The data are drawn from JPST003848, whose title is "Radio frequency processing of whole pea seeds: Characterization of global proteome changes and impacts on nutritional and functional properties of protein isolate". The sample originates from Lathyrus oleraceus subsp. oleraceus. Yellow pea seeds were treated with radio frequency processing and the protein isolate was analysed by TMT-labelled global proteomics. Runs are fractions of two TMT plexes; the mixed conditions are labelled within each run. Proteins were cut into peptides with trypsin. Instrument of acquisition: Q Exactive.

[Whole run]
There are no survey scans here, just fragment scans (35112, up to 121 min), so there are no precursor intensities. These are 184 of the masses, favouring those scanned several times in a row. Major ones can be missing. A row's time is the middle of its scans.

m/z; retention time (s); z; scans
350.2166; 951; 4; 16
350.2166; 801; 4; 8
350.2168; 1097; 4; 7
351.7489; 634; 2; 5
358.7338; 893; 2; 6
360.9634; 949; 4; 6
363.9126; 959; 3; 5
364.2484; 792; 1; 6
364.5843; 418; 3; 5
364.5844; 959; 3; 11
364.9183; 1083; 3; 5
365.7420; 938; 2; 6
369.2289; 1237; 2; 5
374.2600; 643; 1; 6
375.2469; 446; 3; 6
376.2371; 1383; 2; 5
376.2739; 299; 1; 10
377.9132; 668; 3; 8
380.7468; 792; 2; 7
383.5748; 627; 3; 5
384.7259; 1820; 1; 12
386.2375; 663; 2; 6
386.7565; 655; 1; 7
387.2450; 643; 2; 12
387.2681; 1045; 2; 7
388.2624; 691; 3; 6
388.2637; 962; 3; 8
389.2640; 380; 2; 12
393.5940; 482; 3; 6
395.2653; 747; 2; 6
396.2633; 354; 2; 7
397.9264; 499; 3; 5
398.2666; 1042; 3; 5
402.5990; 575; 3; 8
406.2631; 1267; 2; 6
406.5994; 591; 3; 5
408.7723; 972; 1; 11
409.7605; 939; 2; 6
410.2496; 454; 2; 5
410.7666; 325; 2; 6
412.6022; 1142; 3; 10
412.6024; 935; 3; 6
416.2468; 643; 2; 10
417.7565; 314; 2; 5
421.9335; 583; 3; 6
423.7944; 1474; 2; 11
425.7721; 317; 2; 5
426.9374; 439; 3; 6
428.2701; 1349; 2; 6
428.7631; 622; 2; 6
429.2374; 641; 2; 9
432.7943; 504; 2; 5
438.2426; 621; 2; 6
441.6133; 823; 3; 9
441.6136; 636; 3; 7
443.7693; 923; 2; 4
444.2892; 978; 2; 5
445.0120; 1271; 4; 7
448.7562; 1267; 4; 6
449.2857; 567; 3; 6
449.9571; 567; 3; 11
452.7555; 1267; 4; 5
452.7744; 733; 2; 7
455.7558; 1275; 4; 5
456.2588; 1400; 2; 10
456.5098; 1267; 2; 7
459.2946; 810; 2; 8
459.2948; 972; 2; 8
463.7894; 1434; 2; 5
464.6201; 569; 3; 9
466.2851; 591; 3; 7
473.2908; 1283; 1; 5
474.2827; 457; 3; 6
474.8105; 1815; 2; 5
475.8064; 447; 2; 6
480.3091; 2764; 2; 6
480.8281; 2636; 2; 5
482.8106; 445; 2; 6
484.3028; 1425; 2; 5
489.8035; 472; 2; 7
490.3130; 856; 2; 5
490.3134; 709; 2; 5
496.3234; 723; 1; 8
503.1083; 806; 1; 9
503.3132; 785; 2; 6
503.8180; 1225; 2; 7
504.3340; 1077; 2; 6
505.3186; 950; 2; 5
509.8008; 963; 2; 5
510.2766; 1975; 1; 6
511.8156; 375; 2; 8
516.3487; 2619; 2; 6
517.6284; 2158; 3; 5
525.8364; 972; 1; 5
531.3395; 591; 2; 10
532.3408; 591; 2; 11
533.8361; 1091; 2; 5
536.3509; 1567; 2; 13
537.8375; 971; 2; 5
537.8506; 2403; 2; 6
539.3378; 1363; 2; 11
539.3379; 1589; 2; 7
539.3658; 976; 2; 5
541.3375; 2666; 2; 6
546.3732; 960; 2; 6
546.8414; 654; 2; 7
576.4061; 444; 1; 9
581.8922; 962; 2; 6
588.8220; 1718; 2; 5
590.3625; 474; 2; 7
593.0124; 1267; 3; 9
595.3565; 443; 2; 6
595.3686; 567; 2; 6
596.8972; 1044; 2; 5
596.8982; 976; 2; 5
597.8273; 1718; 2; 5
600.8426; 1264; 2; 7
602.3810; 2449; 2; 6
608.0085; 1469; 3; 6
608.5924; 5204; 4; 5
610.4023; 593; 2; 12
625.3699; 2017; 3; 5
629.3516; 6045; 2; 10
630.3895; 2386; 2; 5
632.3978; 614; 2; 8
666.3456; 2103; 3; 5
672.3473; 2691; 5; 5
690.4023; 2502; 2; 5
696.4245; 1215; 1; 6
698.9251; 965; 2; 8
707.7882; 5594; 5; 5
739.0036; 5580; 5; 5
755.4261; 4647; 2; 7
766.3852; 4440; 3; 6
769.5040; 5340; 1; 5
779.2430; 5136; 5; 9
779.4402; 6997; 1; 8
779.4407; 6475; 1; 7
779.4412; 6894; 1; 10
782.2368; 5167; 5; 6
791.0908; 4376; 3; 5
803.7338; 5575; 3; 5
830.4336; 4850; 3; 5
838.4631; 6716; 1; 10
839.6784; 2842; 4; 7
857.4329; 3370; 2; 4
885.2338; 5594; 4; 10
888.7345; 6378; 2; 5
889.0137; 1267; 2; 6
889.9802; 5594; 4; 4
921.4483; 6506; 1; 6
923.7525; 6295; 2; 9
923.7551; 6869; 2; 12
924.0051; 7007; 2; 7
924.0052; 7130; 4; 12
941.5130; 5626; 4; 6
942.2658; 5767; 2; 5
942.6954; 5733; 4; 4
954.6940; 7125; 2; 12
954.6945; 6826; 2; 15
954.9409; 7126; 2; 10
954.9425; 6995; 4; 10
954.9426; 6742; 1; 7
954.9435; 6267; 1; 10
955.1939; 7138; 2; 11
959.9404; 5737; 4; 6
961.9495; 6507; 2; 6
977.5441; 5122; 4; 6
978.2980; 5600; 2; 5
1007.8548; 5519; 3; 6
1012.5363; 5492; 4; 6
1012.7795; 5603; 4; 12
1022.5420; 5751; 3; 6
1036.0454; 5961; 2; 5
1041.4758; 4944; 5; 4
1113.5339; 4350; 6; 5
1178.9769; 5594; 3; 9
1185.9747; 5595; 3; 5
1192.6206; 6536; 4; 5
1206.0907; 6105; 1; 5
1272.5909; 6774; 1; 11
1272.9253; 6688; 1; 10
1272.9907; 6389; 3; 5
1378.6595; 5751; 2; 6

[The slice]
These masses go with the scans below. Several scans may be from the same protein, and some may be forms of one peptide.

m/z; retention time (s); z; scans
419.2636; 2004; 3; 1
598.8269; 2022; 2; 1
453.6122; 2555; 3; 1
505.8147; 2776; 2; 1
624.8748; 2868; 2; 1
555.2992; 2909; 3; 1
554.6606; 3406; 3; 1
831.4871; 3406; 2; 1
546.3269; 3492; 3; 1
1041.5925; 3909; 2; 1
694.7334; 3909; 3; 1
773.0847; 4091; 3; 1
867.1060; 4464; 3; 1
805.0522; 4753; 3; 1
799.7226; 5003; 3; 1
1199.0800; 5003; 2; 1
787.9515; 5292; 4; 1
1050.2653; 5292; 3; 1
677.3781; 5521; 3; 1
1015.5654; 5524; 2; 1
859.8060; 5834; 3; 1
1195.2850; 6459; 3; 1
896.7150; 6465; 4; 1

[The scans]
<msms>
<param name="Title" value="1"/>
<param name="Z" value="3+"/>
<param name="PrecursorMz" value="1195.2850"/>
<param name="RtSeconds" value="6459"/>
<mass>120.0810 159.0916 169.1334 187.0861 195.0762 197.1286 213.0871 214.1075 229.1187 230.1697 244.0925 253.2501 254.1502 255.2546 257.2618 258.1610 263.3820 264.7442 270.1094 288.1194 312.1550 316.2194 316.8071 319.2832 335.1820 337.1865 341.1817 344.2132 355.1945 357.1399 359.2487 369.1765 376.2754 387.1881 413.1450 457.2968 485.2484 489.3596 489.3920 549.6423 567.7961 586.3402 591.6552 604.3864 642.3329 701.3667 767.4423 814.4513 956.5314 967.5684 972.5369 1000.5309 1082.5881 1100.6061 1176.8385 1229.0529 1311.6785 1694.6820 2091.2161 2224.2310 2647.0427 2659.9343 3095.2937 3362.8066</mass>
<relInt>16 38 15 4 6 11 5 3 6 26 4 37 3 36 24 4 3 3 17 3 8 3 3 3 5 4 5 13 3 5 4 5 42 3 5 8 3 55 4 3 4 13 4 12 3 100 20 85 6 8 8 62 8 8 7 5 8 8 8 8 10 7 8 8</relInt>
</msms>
Rank 1: (+229.16)-NLEDLWVETFPVGTEWDQLDSLYDIK(+229.16)
Confidence: 90%
From: Variant 2, Protein HEAT INTOLERANT 4 (KIW84_071397, A0A9D4ZTM2)
What each peak is: 376.2754 -> y1; 489.3596 -> y2; 604.3864 -> y3; 767.4423 -> y4; 967.5684 -> y6; 1082.5881 -> y7; 344.2132 -> b1; 457.2968 -> b2; 586.3402 -> b3; 701.3667 -> b4; 814.4513 -> b5; 1000.5309 -> b6; 359.2487 -> y1-NH3; 1311.6785 -> b9-H2O; 316.2194 -> a1; 972.5369 -> a6; 169.1334 -> int PV-CO; 197.1286 -> int PV; 229.1187 -> int DL; 244.0925 -> int DQ; 254.1502 -> int PVG; 270.1094 -> int GTE-H2O; 288.1194 -> int GTE; 355.1945 -> int PVGT; 387.1881 -> int VGTE; 120.0810 -> imm(F); 159.0916 -> imm(W); 230.1697 -> tag ion

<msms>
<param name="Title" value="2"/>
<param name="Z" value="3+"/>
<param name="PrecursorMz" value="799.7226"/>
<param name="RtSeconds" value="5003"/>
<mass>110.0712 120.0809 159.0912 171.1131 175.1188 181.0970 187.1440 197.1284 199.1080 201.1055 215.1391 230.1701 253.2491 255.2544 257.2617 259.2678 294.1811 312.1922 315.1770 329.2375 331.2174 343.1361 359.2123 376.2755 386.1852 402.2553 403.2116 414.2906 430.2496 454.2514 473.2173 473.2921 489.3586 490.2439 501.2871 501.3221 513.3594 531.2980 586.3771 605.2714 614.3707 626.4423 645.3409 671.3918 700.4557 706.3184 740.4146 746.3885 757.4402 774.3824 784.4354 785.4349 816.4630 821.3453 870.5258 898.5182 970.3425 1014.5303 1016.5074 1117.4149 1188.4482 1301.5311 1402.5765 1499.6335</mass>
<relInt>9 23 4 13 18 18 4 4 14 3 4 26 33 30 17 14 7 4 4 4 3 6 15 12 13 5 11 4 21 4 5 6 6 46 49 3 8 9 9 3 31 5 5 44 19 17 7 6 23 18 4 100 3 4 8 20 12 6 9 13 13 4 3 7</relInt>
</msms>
Rank 1: [+229.1629]-EAALGNIPTIAFC[+45.9877]DTDSPMR
Confidence: 90%
From: Small ribosomal subunit protein uS2 (KIW84_031094, A0A9D4XPP7)
What each peak is: 175.1188 -> y1; 403.2116 -> y3; 490.2439 -> y4; 605.2714 -> y5; 706.3184 -> y6; 821.3453 -> y7; 970.3425 -> y8; 1117.4149 -> y9; 1188.4482 -> y10; 1301.5311 -> y11; 1402.5765 -> y12; 1499.6335 -> y13; 359.2123 -> b1; 430.2496 -> b2; 501.2871 -> b3; 614.3707 -> b4; 671.3918 -> b5; 785.4349 -> b6; 898.5182 -> b7; 386.1852 -> y3-NH3; 473.2173 -> y4-NH3; 331.2174 -> a1; 402.2553 -> a2; 473.2921 -> a3; 586.3771 -> a4; 757.4402 -> a6; 870.5258 -> a7; 171.1131 -> int LG; 181.0970 -> int PT-H2O; 187.1440 -> int TI-CO; 197.1284 -> int TI-H2O; 199.1080 -> int PT; 215.1391 -> int TI; 294.1811 -> int IPT-H2O; 312.1922 -> int IPT; 120.0809 -> imm(F); 230.1701 -> tag ion

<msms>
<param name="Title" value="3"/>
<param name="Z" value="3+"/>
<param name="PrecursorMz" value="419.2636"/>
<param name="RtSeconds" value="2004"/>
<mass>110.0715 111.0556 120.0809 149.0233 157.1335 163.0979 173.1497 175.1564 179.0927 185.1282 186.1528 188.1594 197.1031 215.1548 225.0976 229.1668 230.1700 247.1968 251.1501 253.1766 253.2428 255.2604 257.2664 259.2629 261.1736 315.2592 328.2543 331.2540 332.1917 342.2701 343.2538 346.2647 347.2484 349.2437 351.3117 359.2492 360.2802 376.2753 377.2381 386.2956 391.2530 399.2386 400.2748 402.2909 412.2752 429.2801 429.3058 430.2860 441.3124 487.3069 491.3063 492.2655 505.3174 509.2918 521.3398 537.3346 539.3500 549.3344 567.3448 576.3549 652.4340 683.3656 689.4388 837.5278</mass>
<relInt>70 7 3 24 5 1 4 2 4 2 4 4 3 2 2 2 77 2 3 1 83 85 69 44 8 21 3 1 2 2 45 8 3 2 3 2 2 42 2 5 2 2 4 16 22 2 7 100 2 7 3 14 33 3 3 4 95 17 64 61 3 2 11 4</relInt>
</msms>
Rank 1: (+229.16)-ISHLAEK(+229.16)
Confidence: 98%
From: Proteasome subunit beta (KIW84_057504, A0A9D4X3D1)
What each peak is: 376.2753 -> y1; 505.3174 -> y2; 576.3549 -> y3; 689.4388 -> y4; 343.2538 -> b1; 430.2860 -> b2; 567.3448 -> b3; 359.2492 -> y1-NH3; 487.3069 -> y2-H2O; 412.2752 -> b2-H2O; 549.3344 -> b3-H2O; 315.2592 -> a1; 402.2909 -> a2; 539.3500 -> a3; 157.1335 -> int LA-CO; 185.1282 -> int LA; 197.1031 -> int SH-CO; 225.0976 -> int SH; 251.1501 -> int HL; 110.0715 -> imm(H); 230.1700 -> tag ion

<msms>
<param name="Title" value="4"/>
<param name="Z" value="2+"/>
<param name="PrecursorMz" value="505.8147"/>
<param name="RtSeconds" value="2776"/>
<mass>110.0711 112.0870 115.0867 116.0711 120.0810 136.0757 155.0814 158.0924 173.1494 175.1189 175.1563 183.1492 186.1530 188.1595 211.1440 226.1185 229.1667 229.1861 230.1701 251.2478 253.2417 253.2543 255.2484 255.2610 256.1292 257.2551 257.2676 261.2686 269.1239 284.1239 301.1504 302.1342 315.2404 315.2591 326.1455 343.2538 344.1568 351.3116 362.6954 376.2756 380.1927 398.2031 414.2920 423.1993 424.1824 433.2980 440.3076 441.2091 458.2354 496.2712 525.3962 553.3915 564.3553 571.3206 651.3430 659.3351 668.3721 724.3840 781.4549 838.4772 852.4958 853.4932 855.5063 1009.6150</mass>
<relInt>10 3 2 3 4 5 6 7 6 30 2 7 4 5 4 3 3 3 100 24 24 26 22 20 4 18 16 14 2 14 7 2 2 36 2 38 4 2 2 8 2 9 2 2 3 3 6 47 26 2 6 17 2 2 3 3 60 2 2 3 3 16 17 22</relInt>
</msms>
Rank 1: (+229.16)-IPIPGER
Confidence: 90%
From: Plastoglobulin-1, chloroplastic (PG1, Q9ZP40)
What each peak is: 175.1189 -> y1; 458.2354 -> y4; 571.3206 -> y5; 668.3721 -> y6; 343.2538 -> b1; 440.3076 -> b2; 553.3915 -> b3; 158.0924 -> y1-NH3; 344.1568 -> y3-NH3; 441.2091 -> y4-NH3; 651.3430 -> y6-NH3; 315.2591 -> a1; 525.3962 -> a3; 284.1239 -> int PGE; 112.0870 -> imm(R-NH3); 230.1701 -> tag ion

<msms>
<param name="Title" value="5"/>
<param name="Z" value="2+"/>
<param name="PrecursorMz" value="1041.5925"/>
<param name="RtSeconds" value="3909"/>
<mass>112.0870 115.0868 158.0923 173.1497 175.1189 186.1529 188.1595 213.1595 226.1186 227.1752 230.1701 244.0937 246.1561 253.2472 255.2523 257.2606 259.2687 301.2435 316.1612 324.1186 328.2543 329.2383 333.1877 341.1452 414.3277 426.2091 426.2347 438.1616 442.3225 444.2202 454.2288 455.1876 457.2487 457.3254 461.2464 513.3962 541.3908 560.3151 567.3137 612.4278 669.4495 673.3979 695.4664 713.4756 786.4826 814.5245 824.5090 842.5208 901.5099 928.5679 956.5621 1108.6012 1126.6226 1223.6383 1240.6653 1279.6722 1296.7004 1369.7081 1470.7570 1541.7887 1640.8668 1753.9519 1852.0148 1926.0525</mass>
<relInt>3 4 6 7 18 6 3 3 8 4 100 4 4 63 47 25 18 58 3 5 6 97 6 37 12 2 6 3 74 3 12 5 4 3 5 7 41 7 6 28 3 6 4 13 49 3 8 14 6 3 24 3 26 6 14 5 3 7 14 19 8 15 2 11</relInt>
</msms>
Rank 1: (+229.16)-VIVATENPQDIIVQSAR
Confidence: 99%
From: Small ribosomal subunit protein uS2 (KIW84_031094, A0A9D4XPP7)
What each peak is: 175.1189 -> y1; 246.1561 -> y2; 333.1877 -> y3; 461.2464 -> y4; 560.3151 -> y5; 673.3979 -> y6; 786.4826 -> y7; 901.5099 -> y8; 1126.6226 -> y10; 1240.6653 -> y11; 1369.7081 -> y12; 1470.7570 -> y13; 1541.7887 -> y14; 1640.8668 -> y15; 1753.9519 -> y16; 329.2383 -> b1; 442.3225 -> b2; 541.3908 -> b3; 612.4278 -> b4; 713.4756 -> b5; 842.5208 -> b6; 956.5621 -> b7; 1296.7004 -> b10; 158.0923 -> y1-NH3; 316.1612 -> y3-NH3; 444.2202 -> y4-NH3; 1108.6012 -> y10-H2O; 1223.6383 -> y11-NH3; 695.4664 -> b5-H2O; 824.5090 -> b6-H2O; 1279.6722 -> b10-NH3; 301.2435 -> a1; 414.3277 -> a2; 513.3962 -> a3; 814.5245 -> a6; 928.5679 -> a7; 213.1595 -> int IV; 226.1186 -> int PQ; 227.1752 -> int II; 244.0937 -> int EN; 341.1452 -> int ENP; 454.2288 -> int PQDI; 455.1876 -> int NPQD; 567.3137 -> int PQDII; 112.0870 -> imm(R-NH3); 230.1701 -> tag ion

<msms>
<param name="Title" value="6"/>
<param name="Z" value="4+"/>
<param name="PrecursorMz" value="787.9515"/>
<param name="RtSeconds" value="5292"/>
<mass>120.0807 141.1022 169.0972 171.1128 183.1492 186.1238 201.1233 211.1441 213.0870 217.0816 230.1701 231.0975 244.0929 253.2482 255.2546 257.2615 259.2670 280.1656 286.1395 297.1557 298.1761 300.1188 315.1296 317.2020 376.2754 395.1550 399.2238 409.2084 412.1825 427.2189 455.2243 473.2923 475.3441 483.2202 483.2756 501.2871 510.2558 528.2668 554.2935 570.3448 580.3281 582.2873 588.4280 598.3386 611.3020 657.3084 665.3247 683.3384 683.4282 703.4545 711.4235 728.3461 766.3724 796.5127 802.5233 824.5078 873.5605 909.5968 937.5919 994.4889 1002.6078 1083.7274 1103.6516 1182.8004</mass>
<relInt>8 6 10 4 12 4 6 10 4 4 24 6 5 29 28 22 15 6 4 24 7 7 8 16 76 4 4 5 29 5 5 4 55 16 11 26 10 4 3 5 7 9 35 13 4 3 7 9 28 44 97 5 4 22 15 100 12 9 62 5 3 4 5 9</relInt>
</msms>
Rank 1: (+229.16)-SPSPLLLPAQDAVTPLSETEAVDLVK(+229.16)
Confidence: 99%
From: Proteasome subunit beta (KIW84_057504, A0A9D4X3D1)
What each peak is: 376.2754 -> y1; 475.3441 -> y2; 588.4280 -> y3; 703.4545 -> y4; 802.5233 -> y5; 873.5605 -> y6; 1002.6078 -> y7; 1103.6516 -> y8; 317.2020 -> b1; 501.2871 -> b3; 598.3386 -> b4; 711.4235 -> b5; 824.5078 -> b6; 937.5919 -> b7; 483.2756 -> b3-H2O; 580.3281 -> b4-H2O; 473.2923 -> a3; 570.3448 -> a4; 683.4282 -> a5; 796.5127 -> a6; 909.5968 -> a7; 141.1022 -> int PA-CO; 169.0972 -> int PA; 171.1128 -> int AV; 183.1492 -> int PL-CO; 201.1233 -> int VT; 211.1441 -> int PL; 213.0870 -> int ET-H2O; 217.0816 -> int SE; 231.0975 -> int ET; 244.0929 -> int QD; 280.1656 -> int SPL-H2O; 286.1395 -> int DAV; 297.1557 -> int PAQ; 298.1761 -> int SPL; 315.1296 -> int AQD; 399.2238 -> int TPLS; 412.1825 -> int PAQD; 427.2189 -> int PLSE; 483.2202 -> int PAQDA; 528.2668 -> int PLSET; 582.2873 -> int PAQDAV; 657.3084 -> int PLSETE; 230.1701 -> tag ion

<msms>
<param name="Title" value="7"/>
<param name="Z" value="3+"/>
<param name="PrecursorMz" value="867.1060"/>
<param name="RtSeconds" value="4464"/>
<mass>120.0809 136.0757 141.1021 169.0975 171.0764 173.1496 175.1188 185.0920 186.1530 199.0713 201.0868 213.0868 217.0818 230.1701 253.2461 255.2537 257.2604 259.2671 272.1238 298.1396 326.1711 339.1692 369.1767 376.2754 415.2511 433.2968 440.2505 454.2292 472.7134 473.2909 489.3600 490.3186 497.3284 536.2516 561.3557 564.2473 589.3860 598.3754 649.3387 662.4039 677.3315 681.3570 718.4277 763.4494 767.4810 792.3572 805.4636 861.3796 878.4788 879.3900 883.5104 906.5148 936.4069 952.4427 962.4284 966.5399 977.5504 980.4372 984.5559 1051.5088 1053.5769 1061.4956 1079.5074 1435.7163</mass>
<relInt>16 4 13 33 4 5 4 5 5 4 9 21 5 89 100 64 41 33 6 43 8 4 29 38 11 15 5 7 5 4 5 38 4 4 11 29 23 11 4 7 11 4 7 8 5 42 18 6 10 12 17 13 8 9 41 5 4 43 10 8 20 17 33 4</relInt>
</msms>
Rank 1: [+229.1629]-ANC[+45.9877]IDSTVPAEAVFTSEVNK[+229.1629]
Confidence: 90%
From: Mediator of RNA polymerase II transcription subunit 36a (KIW84_066277, A0A9D4WHB5)
What each peak is: 376.2754 -> y1; 490.3186 -> y2; 589.3860 -> y3; 718.4277 -> y4; 805.4636 -> y5; 906.5148 -> y6; 1053.5769 -> y7; 415.2511 -> b2; 564.2473 -> b3; 677.3315 -> b4; 792.3572 -> b5; 879.3900 -> b6; 980.4372 -> b7; 1079.5074 -> b8; 473.2909 -> y2-NH3; 861.3796 -> b6-H2O; 962.4284 -> b7-H2O; 1061.4956 -> b8-H2O; 536.2516 -> a3; 649.3387 -> a4; 952.4427 -> a7; 1051.5088 -> a8; 272.1238 -> int AEA; 298.1396 -> int PAE; 369.1767 -> int PAEA; 120.0809 -> imm(F); 230.1701 -> tag ion

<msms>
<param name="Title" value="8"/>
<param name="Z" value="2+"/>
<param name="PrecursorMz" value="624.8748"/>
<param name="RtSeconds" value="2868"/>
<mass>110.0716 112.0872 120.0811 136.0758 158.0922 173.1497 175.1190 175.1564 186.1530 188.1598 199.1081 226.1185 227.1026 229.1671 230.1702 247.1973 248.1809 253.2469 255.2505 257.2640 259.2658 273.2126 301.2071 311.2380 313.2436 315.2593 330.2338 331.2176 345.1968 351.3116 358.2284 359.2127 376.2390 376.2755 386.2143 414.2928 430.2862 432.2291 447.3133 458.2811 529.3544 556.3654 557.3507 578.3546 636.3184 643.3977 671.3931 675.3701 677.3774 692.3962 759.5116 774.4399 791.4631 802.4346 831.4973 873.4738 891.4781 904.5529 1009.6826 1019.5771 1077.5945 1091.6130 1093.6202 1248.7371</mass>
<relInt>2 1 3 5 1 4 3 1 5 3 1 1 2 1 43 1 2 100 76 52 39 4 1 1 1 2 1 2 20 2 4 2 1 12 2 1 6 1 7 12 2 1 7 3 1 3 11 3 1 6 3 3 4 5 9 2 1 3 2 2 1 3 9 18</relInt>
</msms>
Rank 1: (+229.16)-DLVNMAK(+229.16)
Confidence: 99%
From: Mediator of RNA polymerase II transcription subunit 36a (KIW84_066277, A0A9D4WHB5)
What each peak is: 376.2755 -> y1; 447.3133 -> y2; 578.3546 -> y3; 692.3962 -> y4; 791.4631 -> y5; 904.5529 -> y6; 345.1968 -> b1; 458.2811 -> b2; 557.3507 -> b3; 671.3931 -> b4; 802.4346 -> b5; 873.4738 -> b6; 675.3701 -> y4-NH3; 774.4399 -> y5-NH3; 430.2862 -> a2; 529.3544 -> a3; 643.3977 -> a4; 1248.7371 -> precursor; 230.1702 -> tag ion

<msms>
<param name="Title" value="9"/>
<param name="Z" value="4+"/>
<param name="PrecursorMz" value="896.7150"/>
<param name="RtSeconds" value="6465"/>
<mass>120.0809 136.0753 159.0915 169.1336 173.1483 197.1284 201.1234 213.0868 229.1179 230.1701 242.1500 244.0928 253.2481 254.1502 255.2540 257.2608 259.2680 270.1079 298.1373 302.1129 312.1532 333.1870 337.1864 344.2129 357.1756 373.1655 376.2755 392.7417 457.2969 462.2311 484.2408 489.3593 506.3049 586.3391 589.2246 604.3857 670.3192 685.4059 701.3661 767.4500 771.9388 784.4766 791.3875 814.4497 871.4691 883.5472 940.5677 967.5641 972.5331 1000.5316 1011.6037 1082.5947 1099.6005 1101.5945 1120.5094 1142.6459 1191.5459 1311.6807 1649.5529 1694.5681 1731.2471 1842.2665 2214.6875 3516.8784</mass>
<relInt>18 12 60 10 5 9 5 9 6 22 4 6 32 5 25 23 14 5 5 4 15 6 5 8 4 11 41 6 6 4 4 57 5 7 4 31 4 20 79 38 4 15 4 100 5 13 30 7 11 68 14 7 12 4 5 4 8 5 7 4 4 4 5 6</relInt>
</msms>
The same neutral mass as scan 1, at another charge and at about the same time. Recurring here: that scan's b5, b6, y1, y2, y3, y4, y6 and y7.
Rank 1: (+229.16)-NLEDLWVETFPVGTEWDQLDSLYDIK(+229.16)
Confidence: 99%
From: Variant 2, Protein HEAT INTOLERANT 4 (KIW84_071397, A0A9D4ZTM2)
What each peak is: 376.2755 -> y1; 489.3593 -> y2; 604.3857 -> y3; 767.4500 -> y4; 967.5641 -> y6; 1082.5947 -> y7; 344.2129 -> b1; 457.2969 -> b2; 586.3391 -> b3; 701.3661 -> b4; 814.4497 -> b5; 1000.5316 -> b6; 1099.6005 -> b7; 1311.6807 -> b9-H2O; 972.5331 -> a6; 169.1336 -> int PV-CO; 197.1284 -> int PV; 201.1234 -> int SL; 229.1179 -> int DL; 242.1500 -> int QL; 244.0928 -> int DQ; 254.1502 -> int PVG; 302.1129 -> int WD; 357.1756 -> int DQL; 484.2408 -> int PVGTE; 670.3192 -> int PVGTEW; 120.0809 -> imm(F); 136.0753 -> imm(Y); 159.0915 -> imm(W); 230.1701 -> tag ion
Another precursor seems to contribute: (+229.16)-QIVDVVGAMLQIAEAESLEEGTR, charge 3, m/z 896.48; its peaks: 333.1870 -> y3; 462.2311 -> y4; 685.4059 -> b4; 784.4766 -> b5; 791.3875 -> y7; 883.5472 -> b6; 940.5677 -> b7; 1011.6037 -> b8; 1120.5094 -> y10; 1142.6459 -> b9; 1191.5459 -> y11

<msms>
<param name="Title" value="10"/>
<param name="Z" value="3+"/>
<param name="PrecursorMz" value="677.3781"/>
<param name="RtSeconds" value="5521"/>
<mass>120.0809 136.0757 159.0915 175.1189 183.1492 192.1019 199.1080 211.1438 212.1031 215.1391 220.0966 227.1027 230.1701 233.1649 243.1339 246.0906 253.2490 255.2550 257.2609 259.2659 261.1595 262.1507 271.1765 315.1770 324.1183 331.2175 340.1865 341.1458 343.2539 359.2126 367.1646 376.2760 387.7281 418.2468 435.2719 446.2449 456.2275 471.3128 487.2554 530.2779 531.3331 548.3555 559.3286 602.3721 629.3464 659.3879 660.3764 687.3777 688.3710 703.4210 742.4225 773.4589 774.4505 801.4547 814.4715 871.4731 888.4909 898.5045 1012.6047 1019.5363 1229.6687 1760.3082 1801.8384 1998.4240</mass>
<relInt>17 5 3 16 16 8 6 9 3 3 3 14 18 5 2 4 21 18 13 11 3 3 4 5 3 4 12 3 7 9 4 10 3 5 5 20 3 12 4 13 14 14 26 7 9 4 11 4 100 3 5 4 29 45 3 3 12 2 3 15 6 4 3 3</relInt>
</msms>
Rank 1: (+229.16)-ESIELPLMNPELFLR
Confidence: 99%
From: 26S proteasome regulatory subunit S10B B (KIW84_050505, A0A9D4WJW7)
What each peak is: 175.1189 -> y1; 435.2719 -> y3; 548.3555 -> y4; 774.4505 -> y6; 387.7281 -> y6²⁺; 888.4909 -> y7; 1019.5363 -> y8; 1229.6687 -> y10; 359.2126 -> b1; 446.2449 -> b2; 559.3286 -> b3; 688.3710 -> b4; 801.4547 -> b5; 898.5045 -> b6; 271.1765 -> y2-NH3; 659.3879 -> y5-H2O; 660.3764 -> y5-NH3; 871.4731 -> y7-NH3; 331.2175 -> a1; 418.2468 -> a2; 531.3331 -> a3; 773.4589 -> a5; 183.1492 -> int LP-CO; 199.1080 -> int PE-CO; 211.1438 -> int LP; 212.1031 -> int NP; 215.1391 -> int IE-CO; 227.1027 -> int PE; 233.1649 -> int LF-CO; 243.1339 -> int IE; 246.0906 -> int MN; 261.1595 -> int LF; 340.1865 -> int ELP; 341.1458 -> int NPE; 456.2275 -> int PLMN; 487.2554 -> int PELF; 120.0809 -> imm(F); 230.1701 -> tag ion

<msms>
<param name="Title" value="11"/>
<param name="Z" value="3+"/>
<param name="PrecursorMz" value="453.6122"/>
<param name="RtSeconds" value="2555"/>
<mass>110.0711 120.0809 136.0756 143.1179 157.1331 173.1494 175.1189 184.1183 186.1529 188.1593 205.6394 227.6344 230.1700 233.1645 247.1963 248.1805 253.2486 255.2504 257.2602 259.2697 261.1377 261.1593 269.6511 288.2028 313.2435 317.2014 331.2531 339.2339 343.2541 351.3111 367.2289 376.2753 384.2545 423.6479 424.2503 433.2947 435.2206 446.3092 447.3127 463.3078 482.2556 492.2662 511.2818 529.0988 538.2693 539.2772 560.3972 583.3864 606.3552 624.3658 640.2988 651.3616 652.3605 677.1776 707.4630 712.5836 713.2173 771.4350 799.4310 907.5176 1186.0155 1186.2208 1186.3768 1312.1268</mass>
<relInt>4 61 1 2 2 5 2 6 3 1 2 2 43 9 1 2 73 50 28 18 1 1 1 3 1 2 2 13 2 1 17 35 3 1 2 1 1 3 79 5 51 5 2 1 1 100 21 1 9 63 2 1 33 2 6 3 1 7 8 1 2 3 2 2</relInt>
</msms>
Rank 1: (+229.16)-HDGIFIAK(+229.16)
Confidence: 99%
From: Mediator of RNA polymerase II transcription subunit 36a (KIW84_066277, A0A9D4WHB5)
What each peak is: 376.2753 -> y1; 447.3127 -> y2; 560.3972 -> y3; 707.4630 -> y4; 367.2289 -> b1; 184.1183 -> b1²⁺; 482.2556 -> b2; 539.2772 -> b3; 652.3605 -> b4; 799.4310 -> b5; 261.1377 -> b3-H2O²⁺; 339.2339 -> a1; 511.2818 -> a3; 624.3658 -> a4; 771.4350 -> a5; 233.1645 -> int IF-CO; 261.1593 -> int IF; 110.0711 -> imm(H); 120.0809 -> imm(F); 230.1700 -> tag ion

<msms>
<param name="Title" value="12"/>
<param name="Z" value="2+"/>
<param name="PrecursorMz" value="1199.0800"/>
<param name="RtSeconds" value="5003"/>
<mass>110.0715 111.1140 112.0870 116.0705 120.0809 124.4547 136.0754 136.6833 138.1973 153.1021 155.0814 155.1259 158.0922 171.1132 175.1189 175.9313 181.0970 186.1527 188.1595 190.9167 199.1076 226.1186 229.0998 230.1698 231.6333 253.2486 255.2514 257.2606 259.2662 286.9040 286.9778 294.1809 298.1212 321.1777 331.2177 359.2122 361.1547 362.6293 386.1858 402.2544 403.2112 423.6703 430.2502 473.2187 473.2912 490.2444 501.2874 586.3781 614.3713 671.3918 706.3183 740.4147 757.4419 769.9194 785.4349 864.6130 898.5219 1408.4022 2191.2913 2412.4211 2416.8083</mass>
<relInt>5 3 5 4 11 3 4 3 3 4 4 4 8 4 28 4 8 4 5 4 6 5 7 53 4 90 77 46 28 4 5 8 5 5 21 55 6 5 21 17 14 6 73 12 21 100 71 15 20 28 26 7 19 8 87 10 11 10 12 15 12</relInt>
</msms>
Same neutral mass as scan 2, at another charge and at about the same time. Recurring here: scan 2's b4, b5, b6, b7, y1, y3, y4 and y6.
Rank 1: [+229.1629]-EAALGNIPTIAFC[+45.9877]DTDSPMR
Confidence: 90%
From: Small ribosomal subunit protein uS2 (KIW84_031094, A0A9D4XPP7)
What each peak is: 175.1189 -> y1; 403.2112 -> y3; 490.2444 -> y4; 706.3183 -> y6; 359.2122 -> b1; 430.2502 -> b2; 501.2874 -> b3; 614.3713 -> b4; 671.3918 -> b5; 785.4349 -> b6; 898.5219 -> b7; 158.0922 -> y1-NH3; 386.1858 -> y3-NH3; 473.2187 -> y4-NH3; 331.2177 -> a1; 402.2544 -> a2; 473.2912 -> a3; 586.3781 -> a4; 757.4419 -> a6; 171.1132 -> int LG; 181.0970 -> int PT-H2O; 199.1076 -> int PT; 229.0998 -> int PM; 112.0870 -> imm(R-NH3); 120.0809 -> imm(F); 230.1698 -> tag ion

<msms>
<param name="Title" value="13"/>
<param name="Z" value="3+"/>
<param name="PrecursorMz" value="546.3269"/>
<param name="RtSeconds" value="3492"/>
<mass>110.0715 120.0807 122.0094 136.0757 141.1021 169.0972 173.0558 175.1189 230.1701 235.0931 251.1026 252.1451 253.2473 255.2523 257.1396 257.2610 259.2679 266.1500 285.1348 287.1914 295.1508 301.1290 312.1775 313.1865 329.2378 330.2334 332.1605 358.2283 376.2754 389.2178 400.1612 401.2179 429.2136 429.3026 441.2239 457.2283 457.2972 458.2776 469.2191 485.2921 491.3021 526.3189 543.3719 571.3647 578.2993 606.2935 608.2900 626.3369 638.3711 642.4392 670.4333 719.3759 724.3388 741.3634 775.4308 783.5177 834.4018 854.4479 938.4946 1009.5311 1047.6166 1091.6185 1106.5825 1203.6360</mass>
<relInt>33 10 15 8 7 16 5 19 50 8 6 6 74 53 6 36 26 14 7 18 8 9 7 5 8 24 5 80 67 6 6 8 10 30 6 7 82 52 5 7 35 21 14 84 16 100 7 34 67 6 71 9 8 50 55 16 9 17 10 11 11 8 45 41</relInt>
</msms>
Rank 1: (+229.16)-VEIVILN(+0.98)GSGIHR
Confidence: 90%
From: Proteasome subunit beta (KIW84_057504, A0A9D4X3D1)
What each peak is: 175.1189 -> y1; 312.1775 -> y2; 626.3369 -> y6; 741.3634 -> y7; 854.4479 -> y8; 329.2378 -> b1; 458.2776 -> b2; 571.3647 -> b3; 670.4333 -> b4; 783.5177 -> b5; 295.1508 -> y2-NH3; 724.3388 -> y7-NH3; 543.3719 -> a3; 642.4392 -> a4; 110.0715 -> imm(H); 230.1701 -> tag ion

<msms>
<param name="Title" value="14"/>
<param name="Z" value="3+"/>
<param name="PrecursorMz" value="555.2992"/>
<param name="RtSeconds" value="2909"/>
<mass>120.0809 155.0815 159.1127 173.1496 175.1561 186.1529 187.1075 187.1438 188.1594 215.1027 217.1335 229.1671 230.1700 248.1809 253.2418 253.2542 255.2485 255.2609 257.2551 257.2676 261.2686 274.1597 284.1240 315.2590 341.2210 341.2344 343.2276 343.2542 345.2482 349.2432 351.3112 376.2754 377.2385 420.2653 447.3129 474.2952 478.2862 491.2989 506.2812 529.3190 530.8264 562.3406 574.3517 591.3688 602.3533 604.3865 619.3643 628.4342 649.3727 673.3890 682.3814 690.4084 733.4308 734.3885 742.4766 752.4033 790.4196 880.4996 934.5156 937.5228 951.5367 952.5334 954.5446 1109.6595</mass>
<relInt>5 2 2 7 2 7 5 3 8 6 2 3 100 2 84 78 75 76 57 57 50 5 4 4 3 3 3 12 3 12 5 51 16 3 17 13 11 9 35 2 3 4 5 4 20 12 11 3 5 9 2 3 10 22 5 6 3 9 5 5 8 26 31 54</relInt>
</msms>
Rank 1: (+229.16)-RSEANNNSADK(+229.16)
Confidence: 65%
From: RRM domain-containing protein (KIW84_051796, A0A9D4WLZ6), if the peptide is right
What each peak is: 376.2754 -> y1; 491.2989 -> y2; 562.3406 -> y3; 649.3727 -> y4; 602.3533 -> b3; 673.3890 -> b4; 574.3517 -> a3; 230.1700 -> tag ion

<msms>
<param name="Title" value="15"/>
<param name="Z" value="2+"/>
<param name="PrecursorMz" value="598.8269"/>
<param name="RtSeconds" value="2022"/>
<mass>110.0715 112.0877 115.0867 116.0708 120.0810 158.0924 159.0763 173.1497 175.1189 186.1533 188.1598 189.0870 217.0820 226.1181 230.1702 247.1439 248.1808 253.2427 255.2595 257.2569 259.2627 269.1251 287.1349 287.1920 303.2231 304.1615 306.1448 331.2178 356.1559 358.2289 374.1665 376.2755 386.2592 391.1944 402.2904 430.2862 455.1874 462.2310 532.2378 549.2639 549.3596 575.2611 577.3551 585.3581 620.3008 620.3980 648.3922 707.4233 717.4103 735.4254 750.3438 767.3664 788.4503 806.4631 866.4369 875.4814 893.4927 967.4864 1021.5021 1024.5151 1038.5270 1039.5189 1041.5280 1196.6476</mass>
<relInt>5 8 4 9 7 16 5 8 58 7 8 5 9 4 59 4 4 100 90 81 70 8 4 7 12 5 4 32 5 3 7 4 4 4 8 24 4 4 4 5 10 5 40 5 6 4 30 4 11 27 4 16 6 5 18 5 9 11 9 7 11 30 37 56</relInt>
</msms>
Rank 1: (+229.16)-TVFASASER
Confidence: 99%
From: Proteasome subunit beta (KIW84_057504, A0A9D4X3D1)
What each peak is: 175.1189 -> y1; 304.1615 -> y2; 391.1944 -> y3; 462.2310 -> y4; 549.2639 -> y5; 620.3008 -> y6; 767.3664 -> y7; 866.4369 -> y8; 331.2178 -> b1; 430.2862 -> b2; 577.3551 -> b3; 648.3922 -> b4; 735.4254 -> b5; 806.4631 -> b6; 893.4927 -> b7; 158.0924 -> y1-NH3; 287.1349 -> y2-NH3; 374.1665 -> y3-NH3; 532.2378 -> y5-NH3; 750.3438 -> y7-NH3; 717.4103 -> b5-H2O; 788.4503 -> b6-H2O; 875.4814 -> b7-H2O; 303.2231 -> a1; 402.2904 -> a2; 549.3596 -> a3; 620.3980 -> a4; 1196.6476 -> precursor; 306.1448 -> int FAS; 112.0877 -> imm(R-NH3); 120.0810 -> imm(F); 230.1702 -> tag ion

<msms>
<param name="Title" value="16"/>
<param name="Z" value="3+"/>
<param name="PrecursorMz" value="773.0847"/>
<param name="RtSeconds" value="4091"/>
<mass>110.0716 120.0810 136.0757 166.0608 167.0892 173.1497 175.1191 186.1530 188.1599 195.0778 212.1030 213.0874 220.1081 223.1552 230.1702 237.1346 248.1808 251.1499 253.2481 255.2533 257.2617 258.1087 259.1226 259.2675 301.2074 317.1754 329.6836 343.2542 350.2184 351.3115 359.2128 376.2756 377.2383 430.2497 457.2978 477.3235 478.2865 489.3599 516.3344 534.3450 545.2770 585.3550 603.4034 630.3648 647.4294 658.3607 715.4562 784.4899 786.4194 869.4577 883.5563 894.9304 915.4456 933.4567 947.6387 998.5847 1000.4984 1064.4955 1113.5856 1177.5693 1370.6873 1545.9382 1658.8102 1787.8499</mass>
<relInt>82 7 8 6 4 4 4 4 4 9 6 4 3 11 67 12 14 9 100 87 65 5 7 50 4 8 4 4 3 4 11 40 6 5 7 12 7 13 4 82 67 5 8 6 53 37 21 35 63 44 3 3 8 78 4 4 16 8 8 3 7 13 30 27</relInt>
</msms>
Rank 1: (+229.16)-EADIQM(+15.99)MLAADVHLGTK(+229.16)
Confidence: 99%
From: Small ribosomal subunit protein uS2 (KIW84_031094, A0A9D4XPP7)
What each peak is: 376.2756 -> y1; 477.3235 -> y2; 534.3450 -> y3; 647.4294 -> y4; 784.4899 -> y5; 883.5563 -> y6; 998.5847 -> y7; 359.2128 -> b1; 430.2497 -> b2; 545.2770 -> b3; 658.3607 -> b4; 786.4194 -> b5; 933.4567 -> b6; 1064.4955 -> b7; 1177.5693 -> b8; 516.3344 -> y3-H2O; 869.4577 -> b6-CH4SO; 915.4456 -> b6-H2O; 1000.4984 -> b7-CH4SO; 1113.5856 -> b8-CH4SO; 1370.6873 -> b11-CH4SO; 630.3648 -> a4; 223.1552 -> int HL-CO; 237.1346 -> int VH; 251.1499 -> int HL; 258.1087 -> int AAD; 350.2184 -> int VHL; 110.0716 -> imm(H); 230.1702 -> tag ion

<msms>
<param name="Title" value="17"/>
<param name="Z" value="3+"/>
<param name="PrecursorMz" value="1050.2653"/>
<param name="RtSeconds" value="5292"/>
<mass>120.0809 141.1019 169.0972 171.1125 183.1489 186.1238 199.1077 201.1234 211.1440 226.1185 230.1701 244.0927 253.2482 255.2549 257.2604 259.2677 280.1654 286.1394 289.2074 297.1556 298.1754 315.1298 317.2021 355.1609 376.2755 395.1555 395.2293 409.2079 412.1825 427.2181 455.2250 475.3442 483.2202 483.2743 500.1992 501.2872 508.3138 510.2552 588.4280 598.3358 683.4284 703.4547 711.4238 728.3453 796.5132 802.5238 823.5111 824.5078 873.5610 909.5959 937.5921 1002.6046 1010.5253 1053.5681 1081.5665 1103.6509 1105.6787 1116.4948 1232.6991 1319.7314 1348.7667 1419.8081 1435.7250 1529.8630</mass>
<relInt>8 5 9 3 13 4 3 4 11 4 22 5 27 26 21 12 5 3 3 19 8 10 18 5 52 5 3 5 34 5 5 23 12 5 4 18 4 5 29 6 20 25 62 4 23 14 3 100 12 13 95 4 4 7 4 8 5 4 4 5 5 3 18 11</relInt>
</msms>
The same neutral mass as scan 6, in a different charge state and at about the same time. Recurring here: that scan's y1, y2, y3, y4, y5, y6, y7 and y8.
Rank 1: (+229.16)-SPSPLLLPAQDAVTPLSETEAVDLVK(+229.16)
Confidence: 99%
From: Proteasome subunit beta (KIW84_057504, A0A9D4X3D1)
What each peak is: 376.2755 -> y1; 475.3442 -> y2; 588.4280 -> y3; 703.4547 -> y4; 802.5238 -> y5; 873.5610 -> y6; 1002.6046 -> y7; 1103.6509 -> y8; 1232.6991 -> y9; 1319.7314 -> y10; 1529.8630 -> y12; 317.2021 -> b1; 501.2872 -> b3; 598.3358 -> b4; 711.4238 -> b5; 824.5078 -> b6; 937.5921 -> b7; 1105.6787 -> b9; 1348.7667 -> b11; 1419.8081 -> b12; 483.2743 -> b3-H2O; 289.2074 -> a1; 683.4284 -> a5; 796.5132 -> a6; 909.5959 -> a7; 141.1019 -> int PA-CO; 169.0972 -> int PA; 171.1125 -> int AV; 183.1489 -> int PL-CO; 199.1077 -> int TP; 201.1234 -> int VT; 211.1440 -> int PL; 244.0927 -> int QD; 280.1654 -> int SPL-H2O; 286.1394 -> int DAV; 297.1556 -> int PAQ; 298.1754 -> int SPL; 315.1298 -> int AQD; 395.2293 -> int PSPL; 412.1825 -> int PAQD; 427.2181 -> int PLSE; 483.2202 -> int PAQDA; 508.3138 -> int PSPLL; 230.1701 -> tag ion

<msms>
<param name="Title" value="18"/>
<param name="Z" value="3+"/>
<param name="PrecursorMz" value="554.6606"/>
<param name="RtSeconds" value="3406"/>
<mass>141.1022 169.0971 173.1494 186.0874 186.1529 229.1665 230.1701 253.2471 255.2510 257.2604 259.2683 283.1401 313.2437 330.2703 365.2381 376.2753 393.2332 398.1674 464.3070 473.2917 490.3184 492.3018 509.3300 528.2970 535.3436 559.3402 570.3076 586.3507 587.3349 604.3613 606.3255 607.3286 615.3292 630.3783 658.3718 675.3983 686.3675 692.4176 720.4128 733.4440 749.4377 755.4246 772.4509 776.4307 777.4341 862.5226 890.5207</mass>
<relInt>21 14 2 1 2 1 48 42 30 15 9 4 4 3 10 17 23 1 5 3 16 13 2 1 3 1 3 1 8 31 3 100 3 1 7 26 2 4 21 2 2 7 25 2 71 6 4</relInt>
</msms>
Rank 1: (+229.16)-YVDIGIPANNK(+229.16)
Confidence: 99%
From: Small ribosomal subunit protein uS2 (KIW84_031094, A0A9D4XPP7)
What each peak is: 376.2753 -> y1; 490.3184 -> y2; 604.3613 -> y3; 675.3983 -> y4; 772.4509 -> y5; 393.2332 -> b1; 492.3018 -> b2; 607.3286 -> b3; 720.4128 -> b4; 777.4341 -> b5; 890.5207 -> b6; 473.2917 -> y2-NH3; 586.3507 -> y3-H2O; 587.3349 -> y3-NH3; 658.3718 -> y4-NH3; 755.4246 -> y5-NH3; 365.2381 -> a1; 464.3070 -> a2; 692.4176 -> a4; 749.4377 -> a5; 862.5226 -> a6; 141.1022 -> int PA-CO; 169.0971 -> int PA; 186.0874 -> int AN; 283.1401 -> int PAN; 230.1701 -> tag ion

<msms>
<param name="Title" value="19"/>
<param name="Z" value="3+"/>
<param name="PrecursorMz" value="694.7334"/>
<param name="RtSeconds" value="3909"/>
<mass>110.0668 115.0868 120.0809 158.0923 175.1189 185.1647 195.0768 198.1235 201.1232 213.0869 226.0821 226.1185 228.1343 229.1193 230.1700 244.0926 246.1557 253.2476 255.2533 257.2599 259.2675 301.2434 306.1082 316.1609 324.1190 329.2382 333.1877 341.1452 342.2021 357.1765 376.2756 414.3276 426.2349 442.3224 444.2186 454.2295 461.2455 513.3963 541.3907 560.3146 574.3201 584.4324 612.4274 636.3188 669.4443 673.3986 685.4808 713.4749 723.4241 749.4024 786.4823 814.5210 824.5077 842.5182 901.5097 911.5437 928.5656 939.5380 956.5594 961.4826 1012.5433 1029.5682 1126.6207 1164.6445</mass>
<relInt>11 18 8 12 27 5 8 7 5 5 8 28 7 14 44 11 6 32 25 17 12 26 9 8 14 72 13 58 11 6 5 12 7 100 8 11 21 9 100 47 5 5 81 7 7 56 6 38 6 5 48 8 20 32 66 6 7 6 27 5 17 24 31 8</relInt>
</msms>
The same neutral mass as scan 5, in a different charge state and at about the same time. Recurring here: scan 5's y2, y3, y4, y5, y6, y7, y8 and y10.
Rank 1: (+229.16)-VIVATENPQDIIVQSAR
Confidence: 99%
From: Small ribosomal subunit protein uS2 (KIW84_031094, A0A9D4XPP7)
What each peak is: 175.1189 -> y1; 246.1557 -> y2; 333.1877 -> y3; 461.2455 -> y4; 560.3146 -> y5; 673.3986 -> y6; 786.4823 -> y7; 901.5097 -> y8; 1029.5682 -> y9; 1126.6207 -> y10; 329.2382 -> b1; 442.3224 -> b2; 541.3907 -> b3; 612.4274 -> b4; 713.4749 -> b5; 842.5182 -> b6; 956.5594 -> b7; 158.0923 -> y1-NH3; 316.1609 -> y3-NH3; 444.2186 -> y4-NH3; 1012.5433 -> y9-NH3; 824.5077 -> b6-H2O; 939.5380 -> b7-NH3; 1164.6445 -> b9-NH3; 301.2434 -> a1; 414.3276 -> a2; 513.3963 -> a3; 584.4324 -> a4; 685.4808 -> a5; 814.5210 -> a6; 928.5656 -> a7; 198.1235 -> int PQ-CO; 201.1232 -> int DI-CO; 226.0821 -> int EN-H2O; 226.1185 -> int PQ; 228.1343 -> int VQ; 229.1193 -> int DI; 244.0926 -> int EN; 341.1452 -> int ENP; 342.2021 -> int DII; 357.1765 -> int QDI; 454.2295 -> int PQDI; 230.1700 -> tag ion

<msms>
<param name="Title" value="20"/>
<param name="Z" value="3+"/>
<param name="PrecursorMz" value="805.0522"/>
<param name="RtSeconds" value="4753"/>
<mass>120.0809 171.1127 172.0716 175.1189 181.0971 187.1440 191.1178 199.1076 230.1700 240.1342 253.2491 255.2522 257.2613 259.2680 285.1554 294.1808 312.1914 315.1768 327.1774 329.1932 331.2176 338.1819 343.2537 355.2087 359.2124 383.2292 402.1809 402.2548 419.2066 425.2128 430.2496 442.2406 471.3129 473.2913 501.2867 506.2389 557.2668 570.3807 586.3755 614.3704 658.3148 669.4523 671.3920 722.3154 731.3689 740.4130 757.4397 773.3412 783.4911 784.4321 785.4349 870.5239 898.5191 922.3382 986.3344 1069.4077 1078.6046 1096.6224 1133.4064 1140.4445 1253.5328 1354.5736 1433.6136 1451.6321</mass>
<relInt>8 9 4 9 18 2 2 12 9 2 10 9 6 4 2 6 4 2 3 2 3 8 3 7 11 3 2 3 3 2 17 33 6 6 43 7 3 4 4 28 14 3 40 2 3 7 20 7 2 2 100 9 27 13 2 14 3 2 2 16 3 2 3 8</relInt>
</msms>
Relative to scan 2, this peptide measures about 15.99 Da heavier. The peaks in common include that scan's b1, b2, b3, b4, b5, b6, b7 and y1. Shifted by that mass: scan 2's y3 to 419.2066, y4 to 506.2389, y6 to 722.3154, y8 to 986.3344, y9 to 1133.4064.
Rank 1: [+229.1629]-EAALGNIPTIAFC[+45.9877]DTDSPM[+15.9949]R
Confidence: 90%
From: Small ribosomal subunit protein uS2 (KIW84_031094, A0A9D4XPP7)
What each peak is: 175.1189 -> y1; 419.2066 -> y3; 506.2389 -> y4; 722.3154 -> y6; 986.3344 -> y8; 1133.4064 -> y9; 359.2124 -> b1; 430.2496 -> b2; 501.2867 -> b3; 614.3704 -> b4; 671.3920 -> b5; 785.4349 -> b6; 898.5191 -> b7; 1096.6224 -> b9; 355.2087 -> y3-CH4SO; 402.1809 -> y3-NH3; 442.2406 -> y4-CH4SO; 557.2668 -> y5-CH4SO; 658.3148 -> y6-CH4SO; 773.3412 -> y7-CH4SO; 922.3382 -> y8-CH4SO; 1069.4077 -> y9-CH4SO; 1140.4445 -> y10-CH4SO; 1253.5328 -> y11-CH4SO; 1354.5736 -> y12-CH4SO; 1451.6321 -> y13-CH4SO; 1078.6046 -> b9-H2O; 331.2176 -> a1; 402.2548 -> a2; 473.2913 -> a3; 586.3755 -> a4; 757.4397 -> a6; 870.5239 -> a7; 171.1127 -> int LG; 172.0716 -> int GN; 181.0971 -> int PT-H2O; 199.1076 -> int PT; 285.1554 -> int LGN; 294.1808 -> int IPT-H2O; 312.1914 -> int IPT; 383.2292 -> int PTIA; 120.0809 -> imm(F); 230.1700 -> tag ion

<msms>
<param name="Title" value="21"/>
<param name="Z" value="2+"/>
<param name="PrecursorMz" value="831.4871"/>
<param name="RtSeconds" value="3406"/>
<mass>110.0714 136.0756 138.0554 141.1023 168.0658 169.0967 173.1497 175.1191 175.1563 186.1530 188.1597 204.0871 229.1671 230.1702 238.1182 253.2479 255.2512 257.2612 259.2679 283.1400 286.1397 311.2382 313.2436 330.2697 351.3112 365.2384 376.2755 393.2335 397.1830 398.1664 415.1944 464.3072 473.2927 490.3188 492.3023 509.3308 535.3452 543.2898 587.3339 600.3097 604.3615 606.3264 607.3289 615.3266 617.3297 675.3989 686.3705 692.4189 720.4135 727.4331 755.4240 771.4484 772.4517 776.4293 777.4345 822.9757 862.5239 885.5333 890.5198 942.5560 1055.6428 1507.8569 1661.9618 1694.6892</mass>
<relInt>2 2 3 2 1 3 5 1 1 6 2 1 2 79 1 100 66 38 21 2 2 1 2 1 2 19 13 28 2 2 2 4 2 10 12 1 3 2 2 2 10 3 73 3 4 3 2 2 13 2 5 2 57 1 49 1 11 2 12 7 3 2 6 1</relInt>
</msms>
Same neutral mass as scan 18, in a different charge state and at about the same time. Shared peaks include that scan's b4, b5, b6, y1, y2, y3, y4 and y5.
Rank 1: (+229.16)-YVDIGIPANNK(+229.16)
Confidence: 99%
From: Small ribosomal subunit protein uS2 (KIW84_031094, A0A9D4XPP7)
What each peak is: 376.2755 -> y1; 490.3188 -> y2; 604.3615 -> y3; 675.3989 -> y4; 772.4517 -> y5; 885.5333 -> y6; 942.5560 -> y7; 1055.6428 -> y8; 393.2335 -> b1; 492.3023 -> b2; 607.3289 -> b3; 720.4135 -> b4; 777.4345 -> b5; 890.5198 -> b6; 473.2927 -> y2-NH3; 587.3339 -> y3-NH3; 755.4240 -> y5-NH3; 365.2384 -> a1; 464.3072 -> a2; 692.4189 -> a4; 862.5239 -> a6; 822.9757 -> precursor-NH3²⁺; 1661.9618 -> precursor; 141.1023 -> int PA-CO; 169.0967 -> int PA; 283.1400 -> int PAN; 286.1397 -> int DIG; 397.1830 -> int PANN; 136.0756 -> imm(Y); 230.1702 -> tag ion

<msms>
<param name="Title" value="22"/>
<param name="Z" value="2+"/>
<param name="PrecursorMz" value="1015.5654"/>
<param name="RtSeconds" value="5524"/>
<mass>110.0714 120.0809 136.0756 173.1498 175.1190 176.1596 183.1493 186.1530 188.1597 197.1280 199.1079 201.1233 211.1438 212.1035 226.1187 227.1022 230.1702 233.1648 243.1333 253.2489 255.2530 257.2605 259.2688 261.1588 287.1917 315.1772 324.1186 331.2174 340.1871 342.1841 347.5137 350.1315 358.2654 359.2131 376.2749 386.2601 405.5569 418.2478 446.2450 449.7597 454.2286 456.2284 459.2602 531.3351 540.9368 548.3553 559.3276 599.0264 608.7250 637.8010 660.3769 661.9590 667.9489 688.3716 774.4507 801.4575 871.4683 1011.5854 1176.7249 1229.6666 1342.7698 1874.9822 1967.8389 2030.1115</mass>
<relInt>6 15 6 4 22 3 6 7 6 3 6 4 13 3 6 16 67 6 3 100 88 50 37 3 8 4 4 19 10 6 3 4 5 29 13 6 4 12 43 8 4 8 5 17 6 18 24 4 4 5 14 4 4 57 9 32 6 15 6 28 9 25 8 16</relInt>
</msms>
Same neutral mass as scan 10, in a different charge state and at about the same time. The peaks in common include scan 10's b2, b3, b4, b5, y1, y4, y6 and y10.
Rank 1: (+229.16)-ESIELPLMNPELFLR
Confidence: 99%
From: 26S proteasome regulatory subunit S10B B (KIW84_050505, A0A9D4WJW7)
What each peak is: 175.1190 -> y1; 548.3553 -> y4; 774.4507 -> y6; 1229.6666 -> y10; 359.2131 -> b1; 446.2450 -> b2; 559.3276 -> b3; 688.3716 -> b4; 801.4575 -> b5; 1011.5854 -> b7; 660.3769 -> y5-NH3; 871.4683 -> y7-NH3; 331.2174 -> a1; 418.2478 -> a2; 531.3351 -> a3; 2030.1115 -> precursor; 340.1871 -> int ELP; 342.1841 -> int PLM; 454.2286 -> int NPEL; 456.2284 -> int PLMN; 120.0809 -> imm(F); 230.1702 -> tag ion

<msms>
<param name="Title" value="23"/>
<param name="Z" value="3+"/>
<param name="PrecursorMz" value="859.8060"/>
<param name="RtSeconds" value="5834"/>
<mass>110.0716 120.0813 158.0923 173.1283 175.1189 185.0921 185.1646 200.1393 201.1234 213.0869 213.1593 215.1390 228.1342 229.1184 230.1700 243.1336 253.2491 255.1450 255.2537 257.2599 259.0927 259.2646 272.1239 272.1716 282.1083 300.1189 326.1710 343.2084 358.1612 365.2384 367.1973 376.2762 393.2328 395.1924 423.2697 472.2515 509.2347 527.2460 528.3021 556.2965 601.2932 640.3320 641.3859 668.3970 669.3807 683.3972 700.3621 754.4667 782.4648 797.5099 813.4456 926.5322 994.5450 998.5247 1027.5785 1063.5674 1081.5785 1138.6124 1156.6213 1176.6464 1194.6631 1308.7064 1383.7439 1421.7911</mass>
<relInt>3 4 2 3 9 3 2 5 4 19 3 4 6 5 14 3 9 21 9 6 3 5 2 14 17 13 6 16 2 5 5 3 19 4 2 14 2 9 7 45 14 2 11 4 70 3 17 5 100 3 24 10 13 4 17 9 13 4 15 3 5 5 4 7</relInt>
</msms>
Rank 1: (+229.16)-YYILPDSLNLETLLVEEAPR
Confidence: 99%
From: Small nuclear ribonucleoprotein Sm D1 (KIW84_032231, A0A9D4XXF5)
What each peak is: 175.1189 -> y1; 272.1716 -> y2; 343.2084 -> y3; 472.2515 -> y4; 601.2932 -> y5; 700.3621 -> y6; 813.4456 -> y7; 926.5322 -> y8; 1027.5785 -> y9; 1156.6213 -> y10; 1383.7439 -> y12; 393.2328 -> b1; 556.2965 -> b2; 669.3807 -> b3; 782.4648 -> b4; 994.5450 -> b6; 1081.5785 -> b7; 1194.6631 -> b8; 1308.7064 -> b9; 1421.7911 -> b10; 158.0923 -> y1-NH3; 255.1450 -> y2-NH3; 1138.6124 -> y10-H2O; 1063.5674 -> b7-H2O; 1176.6464 -> b8-H2O; 365.2384 -> a1; 528.3021 -> a2; 641.3859 -> a3; 754.4667 -> a4; 173.1283 -> int SL-CO; 185.0921 -> int PD-CO; 185.1646 -> int LV-CO; 200.1393 -> int LN-CO; 201.1234 -> int SL; 213.0869 -> int PD; 213.1593 -> int LV; 215.1390 -> int TL; 228.1342 -> int LN; 229.1184 -> int VE; 243.1336 -> int LE; 259.0927 -> int EE; 282.1083 -> int PDS-H2O; 300.1189 -> int PDS; 326.1710 -> int LPD; 358.1612 -> int VEE; 527.2460 -> int PDSLN; 640.3320 -> int PDSLNL; 230.1700 -> tag ion

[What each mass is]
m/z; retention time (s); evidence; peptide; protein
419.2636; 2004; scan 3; (+229.16)-ISHLAEK(+229.16); Proteasome subunit beta (A0A9D4X3D1)
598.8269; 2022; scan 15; (+229.16)-TVFASASER; Proteasome subunit beta (A0A9D4X3D1)
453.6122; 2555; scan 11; (+229.16)-HDGIFIAK(+229.16); Mediator of RNA polymerase II transcription subunit 36a (A0A9D4WHB5)
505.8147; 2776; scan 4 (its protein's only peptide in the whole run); (+229.16)-IPIPGER; PG1 (rests on one peptide)
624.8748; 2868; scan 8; (+229.16)-DLVNMAK(+229.16); Mediator of RNA polymerase II transcription subunit 36a (A0A9D4WHB5)
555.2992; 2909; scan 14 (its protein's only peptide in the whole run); (+229.16)-RSEANNNSADK(+229.16) (uncertain); RRM domain-containing protein (A0A9D4WLZ6), if the peptide is right (rests on one peptide)
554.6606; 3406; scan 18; (+229.16)-YVDIGIPANNK(+229.16); Small ribosomal subunit protein uS2 (A0A9D4XPP7)
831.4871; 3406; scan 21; (+229.16)-YVDIGIPANNK(+229.16); Small ribosomal subunit protein uS2 (A0A9D4XPP7)
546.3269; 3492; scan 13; (+229.16)-VEIVILN(+0.98)GSGIHR; Proteasome subunit beta (A0A9D4X3D1)
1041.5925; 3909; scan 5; (+229.16)-VIVATENPQDIIVQSAR; Small ribosomal subunit protein uS2 (A0A9D4XPP7)
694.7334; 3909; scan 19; (+229.16)-VIVATENPQDIIVQSAR; Small ribosomal subunit protein uS2 (A0A9D4XPP7)
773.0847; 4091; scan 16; (+229.16)-EADIQM(+15.99)MLAADVHLGTK(+229.16); Small ribosomal subunit protein uS2 (A0A9D4XPP7)
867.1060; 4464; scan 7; [+229.1629]-ANC[+45.9877]IDSTVPAEAVFTSEVNK[+229.1629]; Mediator of RNA polymerase II transcription subunit 36a (A0A9D4WHB5)
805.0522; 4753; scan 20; [+229.1629]-EAALGNIPTIAFC[+45.9877]DTDSPM[+15.9949]R; Small ribosomal subunit protein uS2 (A0A9D4XPP7)
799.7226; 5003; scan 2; [+229.1629]-EAALGNIPTIAFC[+45.9877]DTDSPMR; Small ribosomal subunit protein uS2 (A0A9D4XPP7)
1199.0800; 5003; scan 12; [+229.1629]-EAALGNIPTIAFC[+45.9877]DTDSPMR; Small ribosomal subunit protein uS2 (A0A9D4XPP7)
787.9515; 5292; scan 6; (+229.16)-SPSPLLLPAQDAVTPLSETEAVDLVK(+229.16); Proteasome subunit beta (A0A9D4X3D1)
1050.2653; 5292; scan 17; (+229.16)-SPSPLLLPAQDAVTPLSETEAVDLVK(+229.16); Proteasome subunit beta (A0A9D4X3D1)
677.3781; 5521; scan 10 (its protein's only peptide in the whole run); (+229.16)-ESIELPLMNPELFLR; 26S proteasome regulatory subunit S10B B (A0A9D4WJW7) (rests on one peptide)
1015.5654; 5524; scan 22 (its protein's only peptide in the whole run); (+229.16)-ESIELPLMNPELFLR; 26S proteasome regulatory subunit S10B B (A0A9D4WJW7) (rests on one peptide)
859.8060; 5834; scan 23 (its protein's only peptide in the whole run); (+229.16)-YYILPDSLNLETLLVEEAPR; Small nuclear ribonucleoprotein Sm D1 (A0A9D4XXF5) (rests on one peptide)
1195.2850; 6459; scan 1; (+229.16)-NLEDLWVETFPVGTEWDQLDSLYDIK(+229.16); Variant 2, Protein HEAT INTOLERANT 4 (A0A9D4ZTM2)
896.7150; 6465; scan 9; (+229.16)-NLEDLWVETFPVGTEWDQLDSLYDIK(+229.16); Variant 2, Protein HEAT INTOLERANT 4 (A0A9D4ZTM2)

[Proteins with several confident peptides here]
- Scans 2, 5, 12, 16, 18, 19, 20 and 21: 4 peptides of Small ribosomal subunit protein uS2 (KIW84_031094, A0A9D4XPP7). These scans cover residues 16-32, 68-84 and 140-170 of its 301 residues.
- Scans 3, 6, 13, 15 and 17: 4 peptides of Proteasome subunit beta (KIW84_057504, A0A9D4X3D1). These scans cover residues 49-55, 161-195 and 203-215 of its 223 residues.
- Scans 7, 8 and 11: 3 peptides of Mediator of RNA polymerase II transcription subunit 36a (KIW84_066277, A0A9D4WHB5). These scans cover residues 79-86, 186-192 and 253-272 of its 464 residues.